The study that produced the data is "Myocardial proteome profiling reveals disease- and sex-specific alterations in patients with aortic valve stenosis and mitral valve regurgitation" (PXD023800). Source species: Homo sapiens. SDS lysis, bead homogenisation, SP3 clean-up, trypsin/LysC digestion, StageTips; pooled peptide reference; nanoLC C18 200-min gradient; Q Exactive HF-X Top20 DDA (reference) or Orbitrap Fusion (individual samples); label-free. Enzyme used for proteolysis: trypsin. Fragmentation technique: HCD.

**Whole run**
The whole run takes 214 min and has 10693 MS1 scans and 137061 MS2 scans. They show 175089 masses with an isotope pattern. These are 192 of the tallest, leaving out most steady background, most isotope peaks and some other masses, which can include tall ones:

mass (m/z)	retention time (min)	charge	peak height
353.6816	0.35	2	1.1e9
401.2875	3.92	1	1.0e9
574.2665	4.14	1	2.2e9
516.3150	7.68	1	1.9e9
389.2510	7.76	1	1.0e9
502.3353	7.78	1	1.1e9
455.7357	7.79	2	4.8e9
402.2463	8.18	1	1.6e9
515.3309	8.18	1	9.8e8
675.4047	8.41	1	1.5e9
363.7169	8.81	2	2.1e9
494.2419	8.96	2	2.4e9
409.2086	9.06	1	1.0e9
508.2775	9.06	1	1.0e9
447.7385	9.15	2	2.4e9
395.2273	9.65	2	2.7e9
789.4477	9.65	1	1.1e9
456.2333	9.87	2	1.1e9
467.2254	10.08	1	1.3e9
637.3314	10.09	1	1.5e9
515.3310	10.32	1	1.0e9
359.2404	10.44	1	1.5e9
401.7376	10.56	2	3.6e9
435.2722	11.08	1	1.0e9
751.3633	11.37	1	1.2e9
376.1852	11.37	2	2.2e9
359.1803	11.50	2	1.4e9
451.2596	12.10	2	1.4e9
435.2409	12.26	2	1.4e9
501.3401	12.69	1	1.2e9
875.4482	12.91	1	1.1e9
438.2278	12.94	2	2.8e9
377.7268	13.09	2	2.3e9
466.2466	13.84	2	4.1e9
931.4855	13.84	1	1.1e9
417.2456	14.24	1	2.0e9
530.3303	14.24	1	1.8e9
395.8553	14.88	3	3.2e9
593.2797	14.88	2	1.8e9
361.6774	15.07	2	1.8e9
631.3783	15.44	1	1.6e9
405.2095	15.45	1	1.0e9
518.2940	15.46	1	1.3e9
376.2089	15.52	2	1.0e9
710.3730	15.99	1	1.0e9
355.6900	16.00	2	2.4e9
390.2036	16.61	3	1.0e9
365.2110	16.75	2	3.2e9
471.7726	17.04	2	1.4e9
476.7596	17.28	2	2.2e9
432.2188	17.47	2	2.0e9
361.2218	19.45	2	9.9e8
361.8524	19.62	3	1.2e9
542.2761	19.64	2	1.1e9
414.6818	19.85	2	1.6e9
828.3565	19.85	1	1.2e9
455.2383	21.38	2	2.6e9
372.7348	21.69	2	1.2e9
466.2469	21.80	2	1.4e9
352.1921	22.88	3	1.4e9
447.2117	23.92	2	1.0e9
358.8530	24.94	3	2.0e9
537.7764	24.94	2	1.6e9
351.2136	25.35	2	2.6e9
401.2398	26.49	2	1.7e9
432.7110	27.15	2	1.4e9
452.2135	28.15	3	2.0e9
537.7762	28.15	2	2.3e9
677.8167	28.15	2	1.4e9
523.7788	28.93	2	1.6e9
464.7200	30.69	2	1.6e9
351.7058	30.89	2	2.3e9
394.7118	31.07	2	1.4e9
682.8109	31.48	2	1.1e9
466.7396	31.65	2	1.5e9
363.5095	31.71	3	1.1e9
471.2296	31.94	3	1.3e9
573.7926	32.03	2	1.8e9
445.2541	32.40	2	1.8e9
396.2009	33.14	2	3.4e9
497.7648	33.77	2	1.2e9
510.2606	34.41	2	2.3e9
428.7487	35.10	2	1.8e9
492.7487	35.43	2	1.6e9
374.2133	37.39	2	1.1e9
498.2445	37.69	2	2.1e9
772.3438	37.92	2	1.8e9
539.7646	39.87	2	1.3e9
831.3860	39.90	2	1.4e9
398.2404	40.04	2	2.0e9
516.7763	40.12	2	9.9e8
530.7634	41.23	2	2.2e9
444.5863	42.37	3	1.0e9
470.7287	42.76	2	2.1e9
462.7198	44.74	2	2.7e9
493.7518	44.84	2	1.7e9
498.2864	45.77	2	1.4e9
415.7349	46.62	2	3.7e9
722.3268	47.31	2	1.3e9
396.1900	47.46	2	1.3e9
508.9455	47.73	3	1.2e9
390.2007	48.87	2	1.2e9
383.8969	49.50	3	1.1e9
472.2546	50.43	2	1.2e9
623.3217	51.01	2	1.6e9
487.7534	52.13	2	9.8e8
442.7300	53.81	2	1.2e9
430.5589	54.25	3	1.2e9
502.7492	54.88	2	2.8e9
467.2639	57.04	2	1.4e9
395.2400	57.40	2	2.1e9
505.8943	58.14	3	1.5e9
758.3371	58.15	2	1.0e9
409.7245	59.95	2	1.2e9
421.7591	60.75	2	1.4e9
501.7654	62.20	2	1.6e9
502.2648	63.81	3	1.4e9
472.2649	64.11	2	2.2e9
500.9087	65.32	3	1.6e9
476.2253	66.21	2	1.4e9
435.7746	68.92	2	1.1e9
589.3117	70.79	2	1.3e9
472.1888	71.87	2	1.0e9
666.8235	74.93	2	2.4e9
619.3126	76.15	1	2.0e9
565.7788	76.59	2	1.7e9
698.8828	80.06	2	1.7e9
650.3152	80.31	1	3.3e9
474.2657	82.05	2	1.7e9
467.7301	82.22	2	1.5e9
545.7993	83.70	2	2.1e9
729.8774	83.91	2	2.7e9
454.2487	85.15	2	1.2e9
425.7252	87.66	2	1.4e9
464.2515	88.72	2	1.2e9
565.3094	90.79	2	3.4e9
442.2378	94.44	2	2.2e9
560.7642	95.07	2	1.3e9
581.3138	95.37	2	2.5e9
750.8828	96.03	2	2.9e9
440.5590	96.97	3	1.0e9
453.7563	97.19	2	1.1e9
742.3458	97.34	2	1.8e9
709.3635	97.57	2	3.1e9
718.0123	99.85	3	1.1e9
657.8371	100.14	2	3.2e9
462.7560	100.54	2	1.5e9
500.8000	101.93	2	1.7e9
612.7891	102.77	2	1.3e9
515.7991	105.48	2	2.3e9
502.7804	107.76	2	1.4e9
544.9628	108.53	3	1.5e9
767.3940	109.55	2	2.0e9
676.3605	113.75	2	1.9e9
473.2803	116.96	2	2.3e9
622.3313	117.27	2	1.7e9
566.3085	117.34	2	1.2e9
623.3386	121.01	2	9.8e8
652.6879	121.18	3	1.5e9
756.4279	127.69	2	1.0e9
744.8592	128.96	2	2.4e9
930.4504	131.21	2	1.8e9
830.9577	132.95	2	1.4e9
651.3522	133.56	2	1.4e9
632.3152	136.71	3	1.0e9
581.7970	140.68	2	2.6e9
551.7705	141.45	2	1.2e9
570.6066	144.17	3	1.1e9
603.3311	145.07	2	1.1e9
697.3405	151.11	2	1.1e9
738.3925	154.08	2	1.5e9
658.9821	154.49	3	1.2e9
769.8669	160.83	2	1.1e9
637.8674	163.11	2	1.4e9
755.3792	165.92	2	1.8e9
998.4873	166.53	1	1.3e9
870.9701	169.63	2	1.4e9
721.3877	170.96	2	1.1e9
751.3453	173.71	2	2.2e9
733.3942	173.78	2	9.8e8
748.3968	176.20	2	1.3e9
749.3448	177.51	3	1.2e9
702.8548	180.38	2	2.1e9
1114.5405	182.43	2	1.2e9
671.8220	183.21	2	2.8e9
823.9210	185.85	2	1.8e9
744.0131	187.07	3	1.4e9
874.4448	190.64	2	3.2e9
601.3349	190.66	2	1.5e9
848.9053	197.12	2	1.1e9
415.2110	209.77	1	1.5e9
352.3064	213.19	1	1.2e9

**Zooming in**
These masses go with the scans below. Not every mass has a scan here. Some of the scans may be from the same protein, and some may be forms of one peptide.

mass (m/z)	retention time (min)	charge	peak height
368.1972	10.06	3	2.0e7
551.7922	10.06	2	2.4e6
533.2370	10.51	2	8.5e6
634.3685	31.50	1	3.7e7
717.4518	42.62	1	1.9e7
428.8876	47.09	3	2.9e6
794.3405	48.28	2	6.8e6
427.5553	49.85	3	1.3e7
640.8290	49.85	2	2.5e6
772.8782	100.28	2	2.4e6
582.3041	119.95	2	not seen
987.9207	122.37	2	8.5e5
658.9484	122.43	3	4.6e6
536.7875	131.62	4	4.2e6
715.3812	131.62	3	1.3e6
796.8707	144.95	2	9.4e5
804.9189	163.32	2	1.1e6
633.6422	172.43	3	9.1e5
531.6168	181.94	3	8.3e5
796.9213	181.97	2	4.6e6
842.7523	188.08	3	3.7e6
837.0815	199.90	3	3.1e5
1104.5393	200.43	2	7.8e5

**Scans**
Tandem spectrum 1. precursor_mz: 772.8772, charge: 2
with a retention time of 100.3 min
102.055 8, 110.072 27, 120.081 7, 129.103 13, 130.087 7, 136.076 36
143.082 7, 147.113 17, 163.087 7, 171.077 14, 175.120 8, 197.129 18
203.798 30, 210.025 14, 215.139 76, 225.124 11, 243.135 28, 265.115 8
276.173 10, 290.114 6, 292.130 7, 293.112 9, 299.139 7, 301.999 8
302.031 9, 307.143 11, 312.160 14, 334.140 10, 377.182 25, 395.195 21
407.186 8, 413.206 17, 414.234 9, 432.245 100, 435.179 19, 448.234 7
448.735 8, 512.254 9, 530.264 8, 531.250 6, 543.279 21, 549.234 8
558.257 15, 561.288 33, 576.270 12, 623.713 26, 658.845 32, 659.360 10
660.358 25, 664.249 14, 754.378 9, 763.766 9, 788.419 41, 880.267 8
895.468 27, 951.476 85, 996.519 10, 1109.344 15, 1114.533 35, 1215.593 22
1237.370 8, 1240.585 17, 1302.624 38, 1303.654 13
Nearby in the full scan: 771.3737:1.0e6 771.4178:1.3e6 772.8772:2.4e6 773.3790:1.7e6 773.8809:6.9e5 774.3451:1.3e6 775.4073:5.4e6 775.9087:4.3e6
Candidates, best first: {"ELSTYYQVEPSTK": "99%"}
Source protein: Ryanodine receptor 2 (RYR2, Q92736)
What each peak is: [(102.055, "a1"), (129.103, "y1-H2O"), (130.087, "y1-NH3"), (136.076, "Imm-Y"), (147.113, "y1"), (215.139, "a2"), (225.124, "b2-H2O"), (243.135, "b2"), (292.130, "int. YQ"), (312.160, "b3-H2O"), (413.206, "b4-H2O"), (414.234, "y4-H2O"), (432.245, "y4"), (543.279, "y5-H2O"), (561.288, "y5"), (576.270, "b5-H2O"), (660.358, "y6"), (788.419, "y7"), (951.476, "y8"), (1114.533, "y9"), (1215.593, "y10"), (1302.624, "y11")]

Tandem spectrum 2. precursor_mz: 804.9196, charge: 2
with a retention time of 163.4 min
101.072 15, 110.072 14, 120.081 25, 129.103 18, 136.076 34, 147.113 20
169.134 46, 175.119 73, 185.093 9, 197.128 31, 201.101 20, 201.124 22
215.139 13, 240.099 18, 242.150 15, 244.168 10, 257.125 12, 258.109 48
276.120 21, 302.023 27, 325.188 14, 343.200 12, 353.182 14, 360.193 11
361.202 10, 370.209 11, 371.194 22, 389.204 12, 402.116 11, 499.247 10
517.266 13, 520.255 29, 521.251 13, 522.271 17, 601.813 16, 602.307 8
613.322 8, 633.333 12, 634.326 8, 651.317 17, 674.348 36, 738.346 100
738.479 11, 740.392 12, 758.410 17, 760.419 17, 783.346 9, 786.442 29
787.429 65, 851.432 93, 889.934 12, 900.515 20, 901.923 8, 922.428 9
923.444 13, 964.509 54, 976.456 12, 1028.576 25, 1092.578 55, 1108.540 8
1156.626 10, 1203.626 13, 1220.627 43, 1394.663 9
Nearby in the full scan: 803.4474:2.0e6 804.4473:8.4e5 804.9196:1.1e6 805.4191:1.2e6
Candidates, best first: {"SSTLQQLISETM[Oxidation]VR": "99%"}
Source protein: Ryanodine receptor 2 (RYR2, Q92736)
What each peak is: [(101.072, "Imm-Q"), (175.119, "y1"), (197.128, "int. TL-H2O"), (201.124, "int. IS"), (215.139, "int. TL"), (242.150, "int. LQ"), (257.125, "int. QQ"), (258.109, "b3-H2O"), (276.120, "b3"), (325.188, "int. TLQ-H2O"), (343.200, "int. TLQ"), (370.209, "int. LQQ"), (371.194, "b4-H2O"), (389.204, "b4"), (499.247, "b5-H2O"), (517.266, "b5"), (522.271, "y4"), (601.813, "y10-H2O++"), (602.307, "y10-NH3++"), (651.317, "y5"), (674.348, "y6-CH4SO"), (738.346, "y6"), (740.392, "b7-H2O"), (758.410, "b7"), (787.429, "y7-CH4SO"), (851.432, "y7"), (900.515, "y8-CH4SO"), (964.509, "y8"), (1028.576, "y9-CH4SO"), (1092.578, "y9"), (1203.626, "y10-NH3"), (1220.627, "y10")]

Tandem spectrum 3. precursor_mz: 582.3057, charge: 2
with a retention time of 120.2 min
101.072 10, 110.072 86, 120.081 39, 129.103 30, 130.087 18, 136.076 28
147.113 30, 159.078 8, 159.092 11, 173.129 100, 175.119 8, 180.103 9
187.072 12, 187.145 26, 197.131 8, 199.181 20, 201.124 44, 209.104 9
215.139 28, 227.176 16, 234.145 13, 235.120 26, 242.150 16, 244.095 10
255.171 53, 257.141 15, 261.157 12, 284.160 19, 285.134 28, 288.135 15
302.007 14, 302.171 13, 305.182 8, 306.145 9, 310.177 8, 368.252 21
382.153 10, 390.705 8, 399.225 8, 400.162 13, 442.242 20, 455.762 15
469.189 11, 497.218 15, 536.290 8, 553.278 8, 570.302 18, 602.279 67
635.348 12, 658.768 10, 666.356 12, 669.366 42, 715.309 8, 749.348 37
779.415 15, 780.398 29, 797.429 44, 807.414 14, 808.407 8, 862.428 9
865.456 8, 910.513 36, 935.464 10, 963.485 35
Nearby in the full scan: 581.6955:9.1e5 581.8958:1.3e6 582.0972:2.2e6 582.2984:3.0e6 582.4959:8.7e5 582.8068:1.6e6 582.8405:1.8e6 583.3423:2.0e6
Candidates, best first: {"SITLFPDENK": "90%"}
Source protein: Ryanodine receptor 2 (RYR2, Q92736)
What each peak is: [(120.081, "Imm-F"), (129.103, "y1-H2O"), (130.087, "y1-NH3"), (147.113, "y1"), (173.129, "a2"), (201.124, "b2"), (261.157, "y2"), (284.160, "b3-H2O"), (302.171, "b3"), (602.279, "y5"), (749.348, "y6"), (862.428, "y7"), (963.485, "y8")]

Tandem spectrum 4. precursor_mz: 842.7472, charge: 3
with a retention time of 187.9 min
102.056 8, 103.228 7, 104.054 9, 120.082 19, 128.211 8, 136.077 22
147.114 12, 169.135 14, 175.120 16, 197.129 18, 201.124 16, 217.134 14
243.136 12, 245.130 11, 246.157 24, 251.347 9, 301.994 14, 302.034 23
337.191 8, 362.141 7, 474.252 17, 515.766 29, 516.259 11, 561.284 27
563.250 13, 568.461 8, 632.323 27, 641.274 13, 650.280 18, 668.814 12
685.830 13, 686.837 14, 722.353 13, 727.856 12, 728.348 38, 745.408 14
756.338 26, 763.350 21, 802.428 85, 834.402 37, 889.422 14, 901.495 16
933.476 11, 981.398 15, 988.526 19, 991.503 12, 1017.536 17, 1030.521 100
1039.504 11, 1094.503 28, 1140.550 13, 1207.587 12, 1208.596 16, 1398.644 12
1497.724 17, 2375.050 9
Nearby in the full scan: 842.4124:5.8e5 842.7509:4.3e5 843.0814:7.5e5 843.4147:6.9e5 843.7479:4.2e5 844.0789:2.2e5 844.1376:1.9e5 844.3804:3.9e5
Candidates, best first: {"AM[Oxidation]FDHLSYLLENSSVGLASPAMR picked at isotope +1": "90%", "AMFDH[Oxidation]LSYLLENSSVGLASPAMR picked at isotope +1": "5%"}
The fragments leave the site open.
Source protein: Ryanodine receptor 2 (RYR2, Q92736)
What each peak is (best match): [(102.056, "Imm-E"), (104.054, "Imm-M"), (120.082, "Imm-F"), (136.077, "Imm-Y"), (175.120, "y1"), (474.252, "y4"), (561.284, "y5"), (632.323, "y6"), (668.814, "b11++"), (745.408, "y7"), (802.428, "y8"), (901.495, "y9"), (988.526, "y10"), (1094.503, "b9"), (1207.587, "b10"), (1208.596, "b10 isotope")]

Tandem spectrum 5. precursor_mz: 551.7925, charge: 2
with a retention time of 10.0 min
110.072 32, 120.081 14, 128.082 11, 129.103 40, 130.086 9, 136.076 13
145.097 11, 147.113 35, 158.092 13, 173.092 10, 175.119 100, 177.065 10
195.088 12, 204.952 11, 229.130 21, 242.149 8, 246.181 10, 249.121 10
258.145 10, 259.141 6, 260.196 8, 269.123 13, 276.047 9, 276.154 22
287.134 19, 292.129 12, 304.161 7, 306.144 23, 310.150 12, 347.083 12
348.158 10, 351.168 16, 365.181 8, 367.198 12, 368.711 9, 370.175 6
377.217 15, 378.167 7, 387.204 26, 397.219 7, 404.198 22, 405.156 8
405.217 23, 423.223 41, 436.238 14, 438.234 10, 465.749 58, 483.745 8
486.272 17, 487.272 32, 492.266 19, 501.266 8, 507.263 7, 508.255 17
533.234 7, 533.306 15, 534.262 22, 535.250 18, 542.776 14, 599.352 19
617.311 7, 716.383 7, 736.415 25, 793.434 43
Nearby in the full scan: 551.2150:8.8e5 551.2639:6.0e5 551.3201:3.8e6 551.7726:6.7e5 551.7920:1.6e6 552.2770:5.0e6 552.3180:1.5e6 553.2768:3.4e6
Candidates, best first: {"TAHGHLVPDR": "99%"}
Source protein: Ryanodine receptor 2 (RYR2, Q92736)
What each peak is: [(110.072, "Imm-H"), (145.097, "a2"), (158.092, "y1-NH3"), (173.092, "b2"), (175.119, "y1"), (195.088, "int. HG"), (310.150, "b3"), (368.711, "y6++"), (370.175, "y3-NH3"), (387.204, "y3"), (397.219, "y7++"), (465.749, "y8++"), (486.272, "y4"), (492.266, "y9-H2O++"), (501.266, "y9++"), (542.776, "parent-H2O++"), (599.352, "y5"), (617.311, "b6"), (716.383, "b7"), (736.415, "y6"), (793.434, "y7")]

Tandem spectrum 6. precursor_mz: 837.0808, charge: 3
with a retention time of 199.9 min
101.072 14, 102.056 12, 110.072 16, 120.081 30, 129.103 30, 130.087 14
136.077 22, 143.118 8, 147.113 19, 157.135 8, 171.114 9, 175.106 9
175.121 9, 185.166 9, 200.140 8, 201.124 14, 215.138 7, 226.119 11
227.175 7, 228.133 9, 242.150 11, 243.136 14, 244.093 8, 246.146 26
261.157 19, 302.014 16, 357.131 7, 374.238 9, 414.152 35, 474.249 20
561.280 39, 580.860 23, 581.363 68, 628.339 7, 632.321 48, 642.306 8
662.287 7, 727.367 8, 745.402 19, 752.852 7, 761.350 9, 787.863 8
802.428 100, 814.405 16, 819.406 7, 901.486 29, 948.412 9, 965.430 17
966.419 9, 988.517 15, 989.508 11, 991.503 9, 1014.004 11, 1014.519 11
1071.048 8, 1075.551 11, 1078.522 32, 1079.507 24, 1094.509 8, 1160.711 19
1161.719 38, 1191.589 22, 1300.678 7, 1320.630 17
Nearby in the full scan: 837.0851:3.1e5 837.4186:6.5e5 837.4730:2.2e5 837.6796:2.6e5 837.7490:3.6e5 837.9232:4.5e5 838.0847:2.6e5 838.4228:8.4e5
Candidates, best first: {"AMFDHLSYLLENSSVGLASPAMR": "99%"}
Source protein: Ryanodine receptor 2 (RYR2, Q92736)
What each peak is: [(102.056, "Imm-E"), (110.072, "Imm-H"), (120.081, "Imm-F"), (136.077, "Imm-Y"), (143.118, "int. GL-CO"), (171.114, "int. GL"), (175.121, "y1"), (201.124, "int. LS"), (215.138, "int. LE-CO"), (227.175, "int. LL"), (242.150, "int. GLA"), (243.136, "int. LE"), (244.093, "int. EN"), (474.249, "y4"), (561.280, "y5"), (632.321, "y6"), (745.402, "y7"), (752.852, "b13-NH3++"), (761.350, "b13++"), (802.428, "y8"), (901.486, "y9"), (965.430, "b8"), (988.517, "y10"), (1014.004, "y19-H2O++"), (1014.519, "y19-NH3++"), (1075.551, "y11"), (1078.522, "b9"), (1191.589, "b10"), (1320.630, "b11")]

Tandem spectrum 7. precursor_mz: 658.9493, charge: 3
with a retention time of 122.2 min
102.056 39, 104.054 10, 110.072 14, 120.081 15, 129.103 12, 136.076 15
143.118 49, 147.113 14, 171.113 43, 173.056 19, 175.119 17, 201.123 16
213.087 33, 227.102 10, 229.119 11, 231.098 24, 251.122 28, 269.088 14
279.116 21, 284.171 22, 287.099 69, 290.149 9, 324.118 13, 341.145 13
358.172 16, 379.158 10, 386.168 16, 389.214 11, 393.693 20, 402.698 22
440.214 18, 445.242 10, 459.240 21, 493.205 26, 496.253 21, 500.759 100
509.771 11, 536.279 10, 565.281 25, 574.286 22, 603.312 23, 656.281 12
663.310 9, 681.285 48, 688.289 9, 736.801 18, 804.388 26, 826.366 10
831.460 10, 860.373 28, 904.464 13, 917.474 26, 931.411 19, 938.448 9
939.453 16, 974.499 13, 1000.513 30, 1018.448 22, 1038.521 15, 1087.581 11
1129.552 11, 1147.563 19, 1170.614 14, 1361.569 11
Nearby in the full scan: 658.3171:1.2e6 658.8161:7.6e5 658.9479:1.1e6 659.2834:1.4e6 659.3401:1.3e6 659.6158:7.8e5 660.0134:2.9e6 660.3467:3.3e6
Candidates, best first: {"DGNVVEPDMSAGFC[Carbamidomethyl]PDHK": "99%"}
Source protein: Ryanodine receptor 2 (RYR2, Q92736)
What each peak is: [(102.056, "Imm-E"), (104.054, "Imm-M"), (110.072, "Imm-H"), (120.081, "Imm-F"), (129.103, "y1-H2O"), (147.113, "y1"), (173.056, "b2"), (269.088, "b3-H2O"), (284.171, "y2"), (287.099, "b3"), (358.172, "a4"), (386.168, "b4"), (496.253, "y4"), (656.281, "y5"), (681.285, "y12++"), (736.801, "y13-H2O++"), (826.366, "b8"), (860.373, "y7"), (931.411, "y8"), (1018.448, "y9"), (1361.569, "y12")]

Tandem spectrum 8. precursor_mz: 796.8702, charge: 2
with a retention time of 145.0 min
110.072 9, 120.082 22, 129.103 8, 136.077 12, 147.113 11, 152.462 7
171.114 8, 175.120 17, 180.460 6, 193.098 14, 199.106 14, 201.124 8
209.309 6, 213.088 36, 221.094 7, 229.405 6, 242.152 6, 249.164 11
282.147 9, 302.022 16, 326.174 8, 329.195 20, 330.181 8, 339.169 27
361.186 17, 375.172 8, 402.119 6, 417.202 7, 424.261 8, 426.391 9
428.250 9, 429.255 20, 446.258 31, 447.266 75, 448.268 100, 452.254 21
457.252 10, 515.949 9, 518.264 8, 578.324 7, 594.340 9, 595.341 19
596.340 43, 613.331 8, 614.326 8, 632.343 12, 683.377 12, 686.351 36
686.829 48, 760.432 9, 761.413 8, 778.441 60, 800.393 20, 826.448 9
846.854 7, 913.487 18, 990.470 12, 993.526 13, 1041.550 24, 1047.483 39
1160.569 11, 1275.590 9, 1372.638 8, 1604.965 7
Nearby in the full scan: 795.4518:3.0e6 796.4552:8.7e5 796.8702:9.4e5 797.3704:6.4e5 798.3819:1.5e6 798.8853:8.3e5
Candidates, best first: {"GYPDIGW[Trp->Kynurenin]NPVEGER": "90%"}
Source protein: Ryanodine receptor 2 (RYR2, Q92736)
What each peak is: [(136.077, "Imm-Y"), (175.120, "y1"), (193.098, "a2"), (221.094, "b2"), (326.174, "int. PDI"), (361.186, "y3"), (686.351, "y6"), (686.829, "y12++"), (800.393, "y7"), (990.470, "y8"), (1047.483, "y9"), (1160.569, "y10"), (1275.590, "y11"), (1372.638, "y12")]

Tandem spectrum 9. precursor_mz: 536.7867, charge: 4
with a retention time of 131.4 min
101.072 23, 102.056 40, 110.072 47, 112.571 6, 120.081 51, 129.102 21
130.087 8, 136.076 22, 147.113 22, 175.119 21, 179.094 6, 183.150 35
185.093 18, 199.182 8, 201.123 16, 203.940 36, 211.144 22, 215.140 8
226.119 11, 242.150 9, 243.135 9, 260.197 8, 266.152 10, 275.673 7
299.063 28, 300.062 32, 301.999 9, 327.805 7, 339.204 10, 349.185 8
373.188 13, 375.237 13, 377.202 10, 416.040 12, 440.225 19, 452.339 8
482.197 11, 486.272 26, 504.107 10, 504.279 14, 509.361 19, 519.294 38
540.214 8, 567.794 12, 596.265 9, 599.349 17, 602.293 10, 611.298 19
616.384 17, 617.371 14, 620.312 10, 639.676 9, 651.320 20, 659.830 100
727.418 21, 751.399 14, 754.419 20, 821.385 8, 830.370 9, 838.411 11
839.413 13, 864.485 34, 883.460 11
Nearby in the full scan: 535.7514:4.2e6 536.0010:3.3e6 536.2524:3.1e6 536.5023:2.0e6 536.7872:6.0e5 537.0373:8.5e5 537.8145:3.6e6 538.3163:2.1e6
Candidates, best first: {"LPQFLQVPSNHEHIEVTR": "99%"}
Source protein: Ryanodine receptor 2 (RYR2, Q92736)
What each peak is: [(101.072, "Imm-Q"), (102.056, "Imm-E"), (110.072, "Imm-H"), (120.081, "Imm-F"), (175.119, "y1"), (183.150, "a2"), (185.093, "int. PS"), (201.123, "int. VT"), (211.144, "b2"), (215.140, "int. IE-CO"), (226.119, "int. PQ"), (242.150, "int. LQ"), (243.135, "int. IE"), (339.204, "b3"), (373.188, "int. PQF"), (375.237, "y3"), (440.225, "y11+++"), (486.272, "b4"), (504.279, "y4"), (567.794, "y9++"), (599.349, "b5"), (602.293, "y10-H2O++"), (611.298, "y10++"), (617.371, "y5"), (651.320, "y11-NH3++"), (659.830, "y11++"), (727.418, "b6"), (754.419, "y6"), (883.460, "y7")]

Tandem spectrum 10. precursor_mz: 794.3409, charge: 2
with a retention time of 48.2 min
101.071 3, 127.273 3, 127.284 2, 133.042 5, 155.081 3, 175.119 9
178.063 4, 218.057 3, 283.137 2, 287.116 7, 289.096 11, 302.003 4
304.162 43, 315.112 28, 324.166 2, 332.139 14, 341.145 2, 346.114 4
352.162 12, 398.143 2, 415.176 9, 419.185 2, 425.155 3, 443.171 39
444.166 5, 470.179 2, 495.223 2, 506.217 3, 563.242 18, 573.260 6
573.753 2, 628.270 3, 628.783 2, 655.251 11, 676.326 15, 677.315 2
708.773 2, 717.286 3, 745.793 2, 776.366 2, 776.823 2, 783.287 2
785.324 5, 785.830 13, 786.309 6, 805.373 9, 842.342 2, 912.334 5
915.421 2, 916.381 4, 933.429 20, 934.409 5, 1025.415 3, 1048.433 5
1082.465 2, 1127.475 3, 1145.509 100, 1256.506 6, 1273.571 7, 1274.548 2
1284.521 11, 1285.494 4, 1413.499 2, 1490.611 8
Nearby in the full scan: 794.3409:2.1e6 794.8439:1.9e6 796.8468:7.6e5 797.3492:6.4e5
Candidates, best first: {"PGC[Carbamidomethyl]QPDQELGSDER": "99%"}
Source protein: Ryanodine receptor 2 (RYR2, Q92736)
What each peak is: [(101.071, "Imm-Q"), (133.042, "Imm-C(cam)"), (155.081, "b2"), (175.119, "y1"), (287.116, "a3"), (289.096, "int. C[Carbamidomethyl]Q"), (304.162, "y2"), (315.112, "b3"), (341.145, "int. QPD"), (415.176, "a4"), (419.185, "y3"), (425.155, "b4-H2O"), (443.171, "b4"), (506.217, "y4"), (563.242, "y5"), (573.260, "y10++"), (628.270, "y11-H2O++"), (628.783, "y11-NH3++"), (655.251, "b6"), (676.326, "y6"), (785.324, "parent-H2O++"), (785.830, "parent-NH3++"), (805.373, "y7"), (912.334, "b8"), (915.421, "y8-H2O"), (933.429, "y8"), (1048.433, "y9"), (1082.465, "b10"), (1127.475, "y10-H2O"), (1145.509, "y10"), (1273.571, "y11"), (1284.521, "b12"), (1490.611, "y13")]

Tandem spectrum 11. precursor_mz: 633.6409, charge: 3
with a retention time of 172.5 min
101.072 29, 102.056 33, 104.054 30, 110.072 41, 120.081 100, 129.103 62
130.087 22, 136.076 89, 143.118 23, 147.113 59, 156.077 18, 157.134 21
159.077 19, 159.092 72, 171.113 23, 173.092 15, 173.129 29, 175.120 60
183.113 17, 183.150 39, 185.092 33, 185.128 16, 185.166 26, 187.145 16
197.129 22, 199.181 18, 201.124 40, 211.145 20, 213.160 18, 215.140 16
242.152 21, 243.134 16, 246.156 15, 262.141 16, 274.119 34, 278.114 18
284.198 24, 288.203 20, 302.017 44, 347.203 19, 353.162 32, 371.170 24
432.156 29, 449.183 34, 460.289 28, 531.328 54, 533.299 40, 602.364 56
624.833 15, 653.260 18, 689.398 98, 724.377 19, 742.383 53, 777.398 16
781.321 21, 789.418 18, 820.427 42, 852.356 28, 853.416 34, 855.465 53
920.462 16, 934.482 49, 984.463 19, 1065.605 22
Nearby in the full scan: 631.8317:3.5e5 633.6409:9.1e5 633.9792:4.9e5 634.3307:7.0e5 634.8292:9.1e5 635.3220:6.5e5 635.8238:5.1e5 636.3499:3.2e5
Candidates, best first: {"YNEVM[Oxidation]QALNMSAALTAR": "99%"}
Source protein: Ryanodine receptor 2 (RYR2, Q92736)
What each peak is: [(101.072, "Imm-Q"), (102.056, "Imm-E"), (104.054, "Imm-M"), (136.076, "Imm-Y"), (175.120, "y1"), (246.156, "y2"), (278.114, "b2"), (347.203, "y3"), (460.289, "y4"), (531.328, "y5"), (602.364, "y6"), (653.260, "b5"), (689.398, "y7"), (781.321, "b6"), (820.427, "y8"), (852.356, "b7"), (934.482, "y9")]

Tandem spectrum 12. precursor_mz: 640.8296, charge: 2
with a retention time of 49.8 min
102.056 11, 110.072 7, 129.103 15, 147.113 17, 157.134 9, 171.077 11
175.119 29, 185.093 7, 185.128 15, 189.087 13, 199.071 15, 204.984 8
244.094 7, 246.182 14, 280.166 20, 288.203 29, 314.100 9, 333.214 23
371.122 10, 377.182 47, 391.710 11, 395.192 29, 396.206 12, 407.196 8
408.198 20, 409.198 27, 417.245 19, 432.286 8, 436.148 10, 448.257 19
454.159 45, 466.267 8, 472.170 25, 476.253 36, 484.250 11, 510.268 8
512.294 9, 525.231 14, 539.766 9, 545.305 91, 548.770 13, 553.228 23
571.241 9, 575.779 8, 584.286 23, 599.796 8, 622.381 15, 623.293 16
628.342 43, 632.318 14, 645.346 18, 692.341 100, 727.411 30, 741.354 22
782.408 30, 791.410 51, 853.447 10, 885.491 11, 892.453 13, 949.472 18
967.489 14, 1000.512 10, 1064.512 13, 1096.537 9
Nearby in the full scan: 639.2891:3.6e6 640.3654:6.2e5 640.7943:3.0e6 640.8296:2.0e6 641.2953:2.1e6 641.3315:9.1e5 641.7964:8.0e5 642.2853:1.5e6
Candidates, best first: {"LAENAHNVWAR": "99%"}
Source protein: Ryanodine receptor 2 (RYR2, Q92736)
What each peak is: [(102.056, "Imm-E"), (110.072, "Imm-H"), (157.134, "a2"), (175.119, "y1"), (185.128, "b2"), (391.710, "y6++"), (484.250, "y8++"), (539.766, "y9-H2O++"), (548.770, "y9++"), (575.779, "y10-NH3++"), (584.286, "y10++"), (632.318, "parent-NH3++"), (645.346, "y5"), (782.408, "y6"), (853.447, "y7"), (967.489, "y8"), (1096.537, "y9")]

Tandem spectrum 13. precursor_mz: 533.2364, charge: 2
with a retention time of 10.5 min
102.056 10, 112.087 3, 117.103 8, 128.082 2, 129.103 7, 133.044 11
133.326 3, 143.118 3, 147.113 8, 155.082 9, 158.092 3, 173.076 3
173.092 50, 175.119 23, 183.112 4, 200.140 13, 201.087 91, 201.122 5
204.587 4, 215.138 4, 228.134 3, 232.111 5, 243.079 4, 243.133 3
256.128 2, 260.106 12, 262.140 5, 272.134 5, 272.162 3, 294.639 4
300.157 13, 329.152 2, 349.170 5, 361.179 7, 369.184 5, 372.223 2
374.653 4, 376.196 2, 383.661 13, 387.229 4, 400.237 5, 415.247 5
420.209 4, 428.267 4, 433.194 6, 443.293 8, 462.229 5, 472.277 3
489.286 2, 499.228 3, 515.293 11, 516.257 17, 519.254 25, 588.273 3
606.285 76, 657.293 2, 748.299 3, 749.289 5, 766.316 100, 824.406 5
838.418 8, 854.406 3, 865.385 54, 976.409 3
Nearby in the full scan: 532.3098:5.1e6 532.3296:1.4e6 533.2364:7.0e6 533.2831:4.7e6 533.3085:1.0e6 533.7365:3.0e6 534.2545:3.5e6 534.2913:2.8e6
Candidates, best first: {"AEVC[Carbamidomethyl]SGTGER": "99%"}
Source protein: Ryanodine receptor 2 (RYR2, Q92736)
What each peak is: [(102.056, "Imm-E"), (112.087, "Imm-R-NH3"), (133.044, "Imm-C(cam)"), (158.092, "y1-NH3"), (173.092, "a2"), (175.119, "y1"), (201.087, "b2"), (232.111, "int. VC[Carbamidomethyl]-CO"), (260.106, "int. VC[Carbamidomethyl]"), (272.162, "a3"), (294.639, "y6-H2O++"), (300.157, "b3"), (374.653, "y7-H2O++"), (383.661, "y7++"), (433.194, "y8++"), (462.229, "y4"), (519.254, "y5"), (588.273, "y6-H2O"), (606.285, "y6"), (748.299, "y7-H2O"), (749.289, "y7-NH3"), (766.316, "y7"), (865.385, "y8"), (976.409, "y9-H2O")]

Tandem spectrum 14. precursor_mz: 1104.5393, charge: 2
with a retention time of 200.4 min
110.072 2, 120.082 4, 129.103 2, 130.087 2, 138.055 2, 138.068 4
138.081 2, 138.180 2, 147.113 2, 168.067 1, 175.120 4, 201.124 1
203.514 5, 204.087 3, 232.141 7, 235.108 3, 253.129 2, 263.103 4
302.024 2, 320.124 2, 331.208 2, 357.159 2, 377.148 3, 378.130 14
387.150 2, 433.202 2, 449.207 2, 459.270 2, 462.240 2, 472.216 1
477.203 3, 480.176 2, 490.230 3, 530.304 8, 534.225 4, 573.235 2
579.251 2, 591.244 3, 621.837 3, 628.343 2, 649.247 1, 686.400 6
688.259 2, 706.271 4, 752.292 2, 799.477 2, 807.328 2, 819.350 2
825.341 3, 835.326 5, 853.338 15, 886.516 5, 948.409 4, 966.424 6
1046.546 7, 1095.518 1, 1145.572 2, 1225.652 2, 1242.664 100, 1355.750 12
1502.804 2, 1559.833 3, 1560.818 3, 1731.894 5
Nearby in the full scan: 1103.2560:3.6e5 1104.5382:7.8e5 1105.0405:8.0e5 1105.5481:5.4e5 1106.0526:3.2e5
Candidates, best first: {"DFDVGDGFIPVC[Carbamidomethyl]SLGVAQVGR": "99%"}
Source protein: Ryanodine receptor 2 (RYR2, Q92736)
What each peak is: [(120.082, "Imm-F"), (175.120, "y1"), (201.124, "int. SL"), (232.141, "y2"), (235.108, "a2"), (263.103, "b2"), (320.124, "int. DGF"), (331.208, "y3"), (357.159, "int. PVC[Carbamidomethyl]"), (377.148, "int. GDGF"), (378.130, "b3"), (387.150, "int. DVGD"), (449.207, "a4"), (459.270, "y4"), (477.203, "b4"), (530.304, "y5"), (534.225, "b5"), (621.837, "y12++"), (649.247, "b6"), (686.400, "y7"), (688.259, "b7-H2O"), (706.271, "b7"), (799.477, "y8"), (825.341, "a8"), (835.326, "b8-H2O"), (853.338, "b8"), (886.516, "y9"), (948.409, "b9-H2O"), (966.424, "b9"), (1046.546, "y10"), (1225.652, "y12-NH3"), (1242.664, "y12"), (1355.750, "y13"), (1502.804, "y14"), (1559.833, "y15"), (1731.894, "y17")]

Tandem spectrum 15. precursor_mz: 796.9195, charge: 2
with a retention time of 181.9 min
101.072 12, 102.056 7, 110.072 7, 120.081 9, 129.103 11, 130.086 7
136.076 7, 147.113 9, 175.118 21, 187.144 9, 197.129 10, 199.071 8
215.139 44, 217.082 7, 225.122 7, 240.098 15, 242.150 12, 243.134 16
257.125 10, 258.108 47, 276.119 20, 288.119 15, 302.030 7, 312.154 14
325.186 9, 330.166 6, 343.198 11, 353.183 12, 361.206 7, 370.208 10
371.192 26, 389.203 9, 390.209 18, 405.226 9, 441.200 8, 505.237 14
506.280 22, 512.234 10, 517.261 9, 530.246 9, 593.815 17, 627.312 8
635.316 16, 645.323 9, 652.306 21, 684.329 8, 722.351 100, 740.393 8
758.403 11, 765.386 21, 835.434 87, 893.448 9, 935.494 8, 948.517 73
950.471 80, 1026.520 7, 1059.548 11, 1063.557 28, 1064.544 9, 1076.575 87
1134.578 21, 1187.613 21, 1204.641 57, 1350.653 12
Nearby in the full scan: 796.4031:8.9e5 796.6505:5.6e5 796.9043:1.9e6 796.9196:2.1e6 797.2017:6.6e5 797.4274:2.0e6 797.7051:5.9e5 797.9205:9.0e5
Compared with scan 2, this peptide measures about 16.00 Da lighter. Recurring here: scan 2's b3, b4, b5, b7 and y1. Moved by the same mass: that scan's y4 to 506.280, y5 to 635.316, y6 to 722.351, y7 to 835.434, y8 to 948.517.
Candidates, best first: {"SSTLQQLISETMVR": "99%"}
Source protein: Ryanodine receptor 2 (RYR2, Q92736)
What each peak is: [(101.072, "Imm-Q"), (102.056, "Imm-E"), (175.118, "y1"), (187.144, "int. TL-CO"), (197.129, "int. TL-H2O"), (199.071, "int. SE-H2O"), (215.139, "int. TL"), (217.082, "int. SE"), (242.150, "int. LQ"), (257.125, "int. QQ"), (258.108, "b3-H2O"), (276.119, "b3"), (325.186, "int. TLQ-H2O"), (343.198, "int. TLQ"), (361.206, "a4"), (370.208, "int. LQQ"), (371.192, "b4-H2O"), (389.203, "b4"), (405.226, "y3"), (506.280, "y4"), (517.261, "b5"), (593.815, "y10-H2O++"), (627.312, "b6-H2O"), (635.316, "y5"), (645.323, "b6"), (722.351, "y6"), (740.393, "b7-H2O"), (758.403, "b7"), (835.434, "y7"), (948.517, "y8"), (1059.548, "y9-NH3"), (1076.575, "y9"), (1187.613, "y10-NH3"), (1204.641, "y10")]
Looks chimeric with: ELSEALGQIFDSQR [z=2] - b2 243.134, b3 330.166, y3 390.209, y4 505.237, b5 530.246, y5 652.306, y6 765.386, y7 893.448, y8 950.471, y9 1063.557

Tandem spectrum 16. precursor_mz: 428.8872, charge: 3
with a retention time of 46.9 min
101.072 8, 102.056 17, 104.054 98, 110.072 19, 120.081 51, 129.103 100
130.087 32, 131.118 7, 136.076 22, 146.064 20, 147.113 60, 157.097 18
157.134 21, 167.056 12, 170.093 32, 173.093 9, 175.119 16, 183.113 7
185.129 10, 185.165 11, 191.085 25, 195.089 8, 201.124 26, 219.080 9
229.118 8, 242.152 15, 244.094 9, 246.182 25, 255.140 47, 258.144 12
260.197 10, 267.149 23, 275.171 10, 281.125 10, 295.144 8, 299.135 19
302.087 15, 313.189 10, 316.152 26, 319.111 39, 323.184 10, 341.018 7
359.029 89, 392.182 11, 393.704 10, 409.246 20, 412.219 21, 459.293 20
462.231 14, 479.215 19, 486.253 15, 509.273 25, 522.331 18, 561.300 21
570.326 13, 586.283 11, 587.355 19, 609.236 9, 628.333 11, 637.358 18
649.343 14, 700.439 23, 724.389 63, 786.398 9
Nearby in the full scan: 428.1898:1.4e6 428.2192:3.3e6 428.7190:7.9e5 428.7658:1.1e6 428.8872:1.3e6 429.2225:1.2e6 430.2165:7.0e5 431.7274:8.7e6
Candidates, best first: {"LAENAHNVW[Trp->Kynurenin]AR": "35%", "anything else": "65%"}
Source protein: Ryanodine receptor 2 (RYR2, Q92736), if the peptide is right
What each peak is: [(102.056, "Imm-E"), (110.072, "Imm-H"), (157.134, "a2"), (175.119, "y1"), (185.129, "b2"), (393.704, "y6++"), (586.283, "y10++"), (649.343, "y5"), (786.398, "y6")]

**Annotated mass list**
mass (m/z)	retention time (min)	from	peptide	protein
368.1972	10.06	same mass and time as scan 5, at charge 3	TAHGHLVPDR	RYR2
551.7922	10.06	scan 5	TAHGHLVPDR	RYR2
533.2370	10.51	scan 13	AEVC[Carbamidomethyl]SGTGER	RYR2
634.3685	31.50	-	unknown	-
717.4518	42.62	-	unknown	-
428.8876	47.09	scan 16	LAENAHNVW[Trp->Kynurenin]AR (only a guess)	RYR2, if the peptide is right
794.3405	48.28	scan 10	PGC[Carbamidomethyl]QPDQELGSDER	RYR2
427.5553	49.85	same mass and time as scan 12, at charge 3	LAENAHNVWAR	RYR2
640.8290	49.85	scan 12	LAENAHNVWAR	RYR2
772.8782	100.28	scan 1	ELSTYYQVEPSTK	RYR2
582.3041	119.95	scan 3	SITLFPDENK	RYR2
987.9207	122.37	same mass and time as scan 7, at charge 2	DGNVVEPDMSAGFC[Carbamidomethyl]PDHK	RYR2
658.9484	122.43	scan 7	DGNVVEPDMSAGFC[Carbamidomethyl]PDHK	RYR2
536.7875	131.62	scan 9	LPQFLQVPSNHEHIEVTR	RYR2
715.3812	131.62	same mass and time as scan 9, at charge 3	LPQFLQVPSNHEHIEVTR	RYR2
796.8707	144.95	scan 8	GYPDIGW[Trp->Kynurenin]NPVEGER	RYR2
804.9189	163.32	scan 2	SSTLQQLISETM[Oxidation]VR	RYR2
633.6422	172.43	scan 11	YNEVM[Oxidation]QALNMSAALTAR	RYR2
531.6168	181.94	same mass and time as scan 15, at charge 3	SSTLQQLISETMVR	RYR2
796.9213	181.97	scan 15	SSTLQQLISETMVR	RYR2
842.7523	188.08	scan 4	AM[Oxidation]FDHLSYLLENSSVGLASPAMR picked at isotope +1 (site uncertain)	RYR2
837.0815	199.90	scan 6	AMFDHLSYLLENSSVGLASPAMR	RYR2
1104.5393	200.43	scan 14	DFDVGDGFIPVC[Carbamidomethyl]SLGVAQVGR	RYR2

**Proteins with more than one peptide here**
- Scans 1, 2, 3, 4, 5, 6, 7, 8, 9, 10, 11, 12, 13, 14 and 15: 13 peptides of Ryanodine receptor 2 (RYR2, Q92736). These scans cover residues 999-1009, 1075-1084, 1120-1133, 1194-1214, 1255-1272, 1349-1358, 1526-1538, 1735-1744, 1944-1960, 2055-2068, 2213-2235, 2284-2297 and 2448-2465 of its 4967 residues. Scan 16 may belong here too.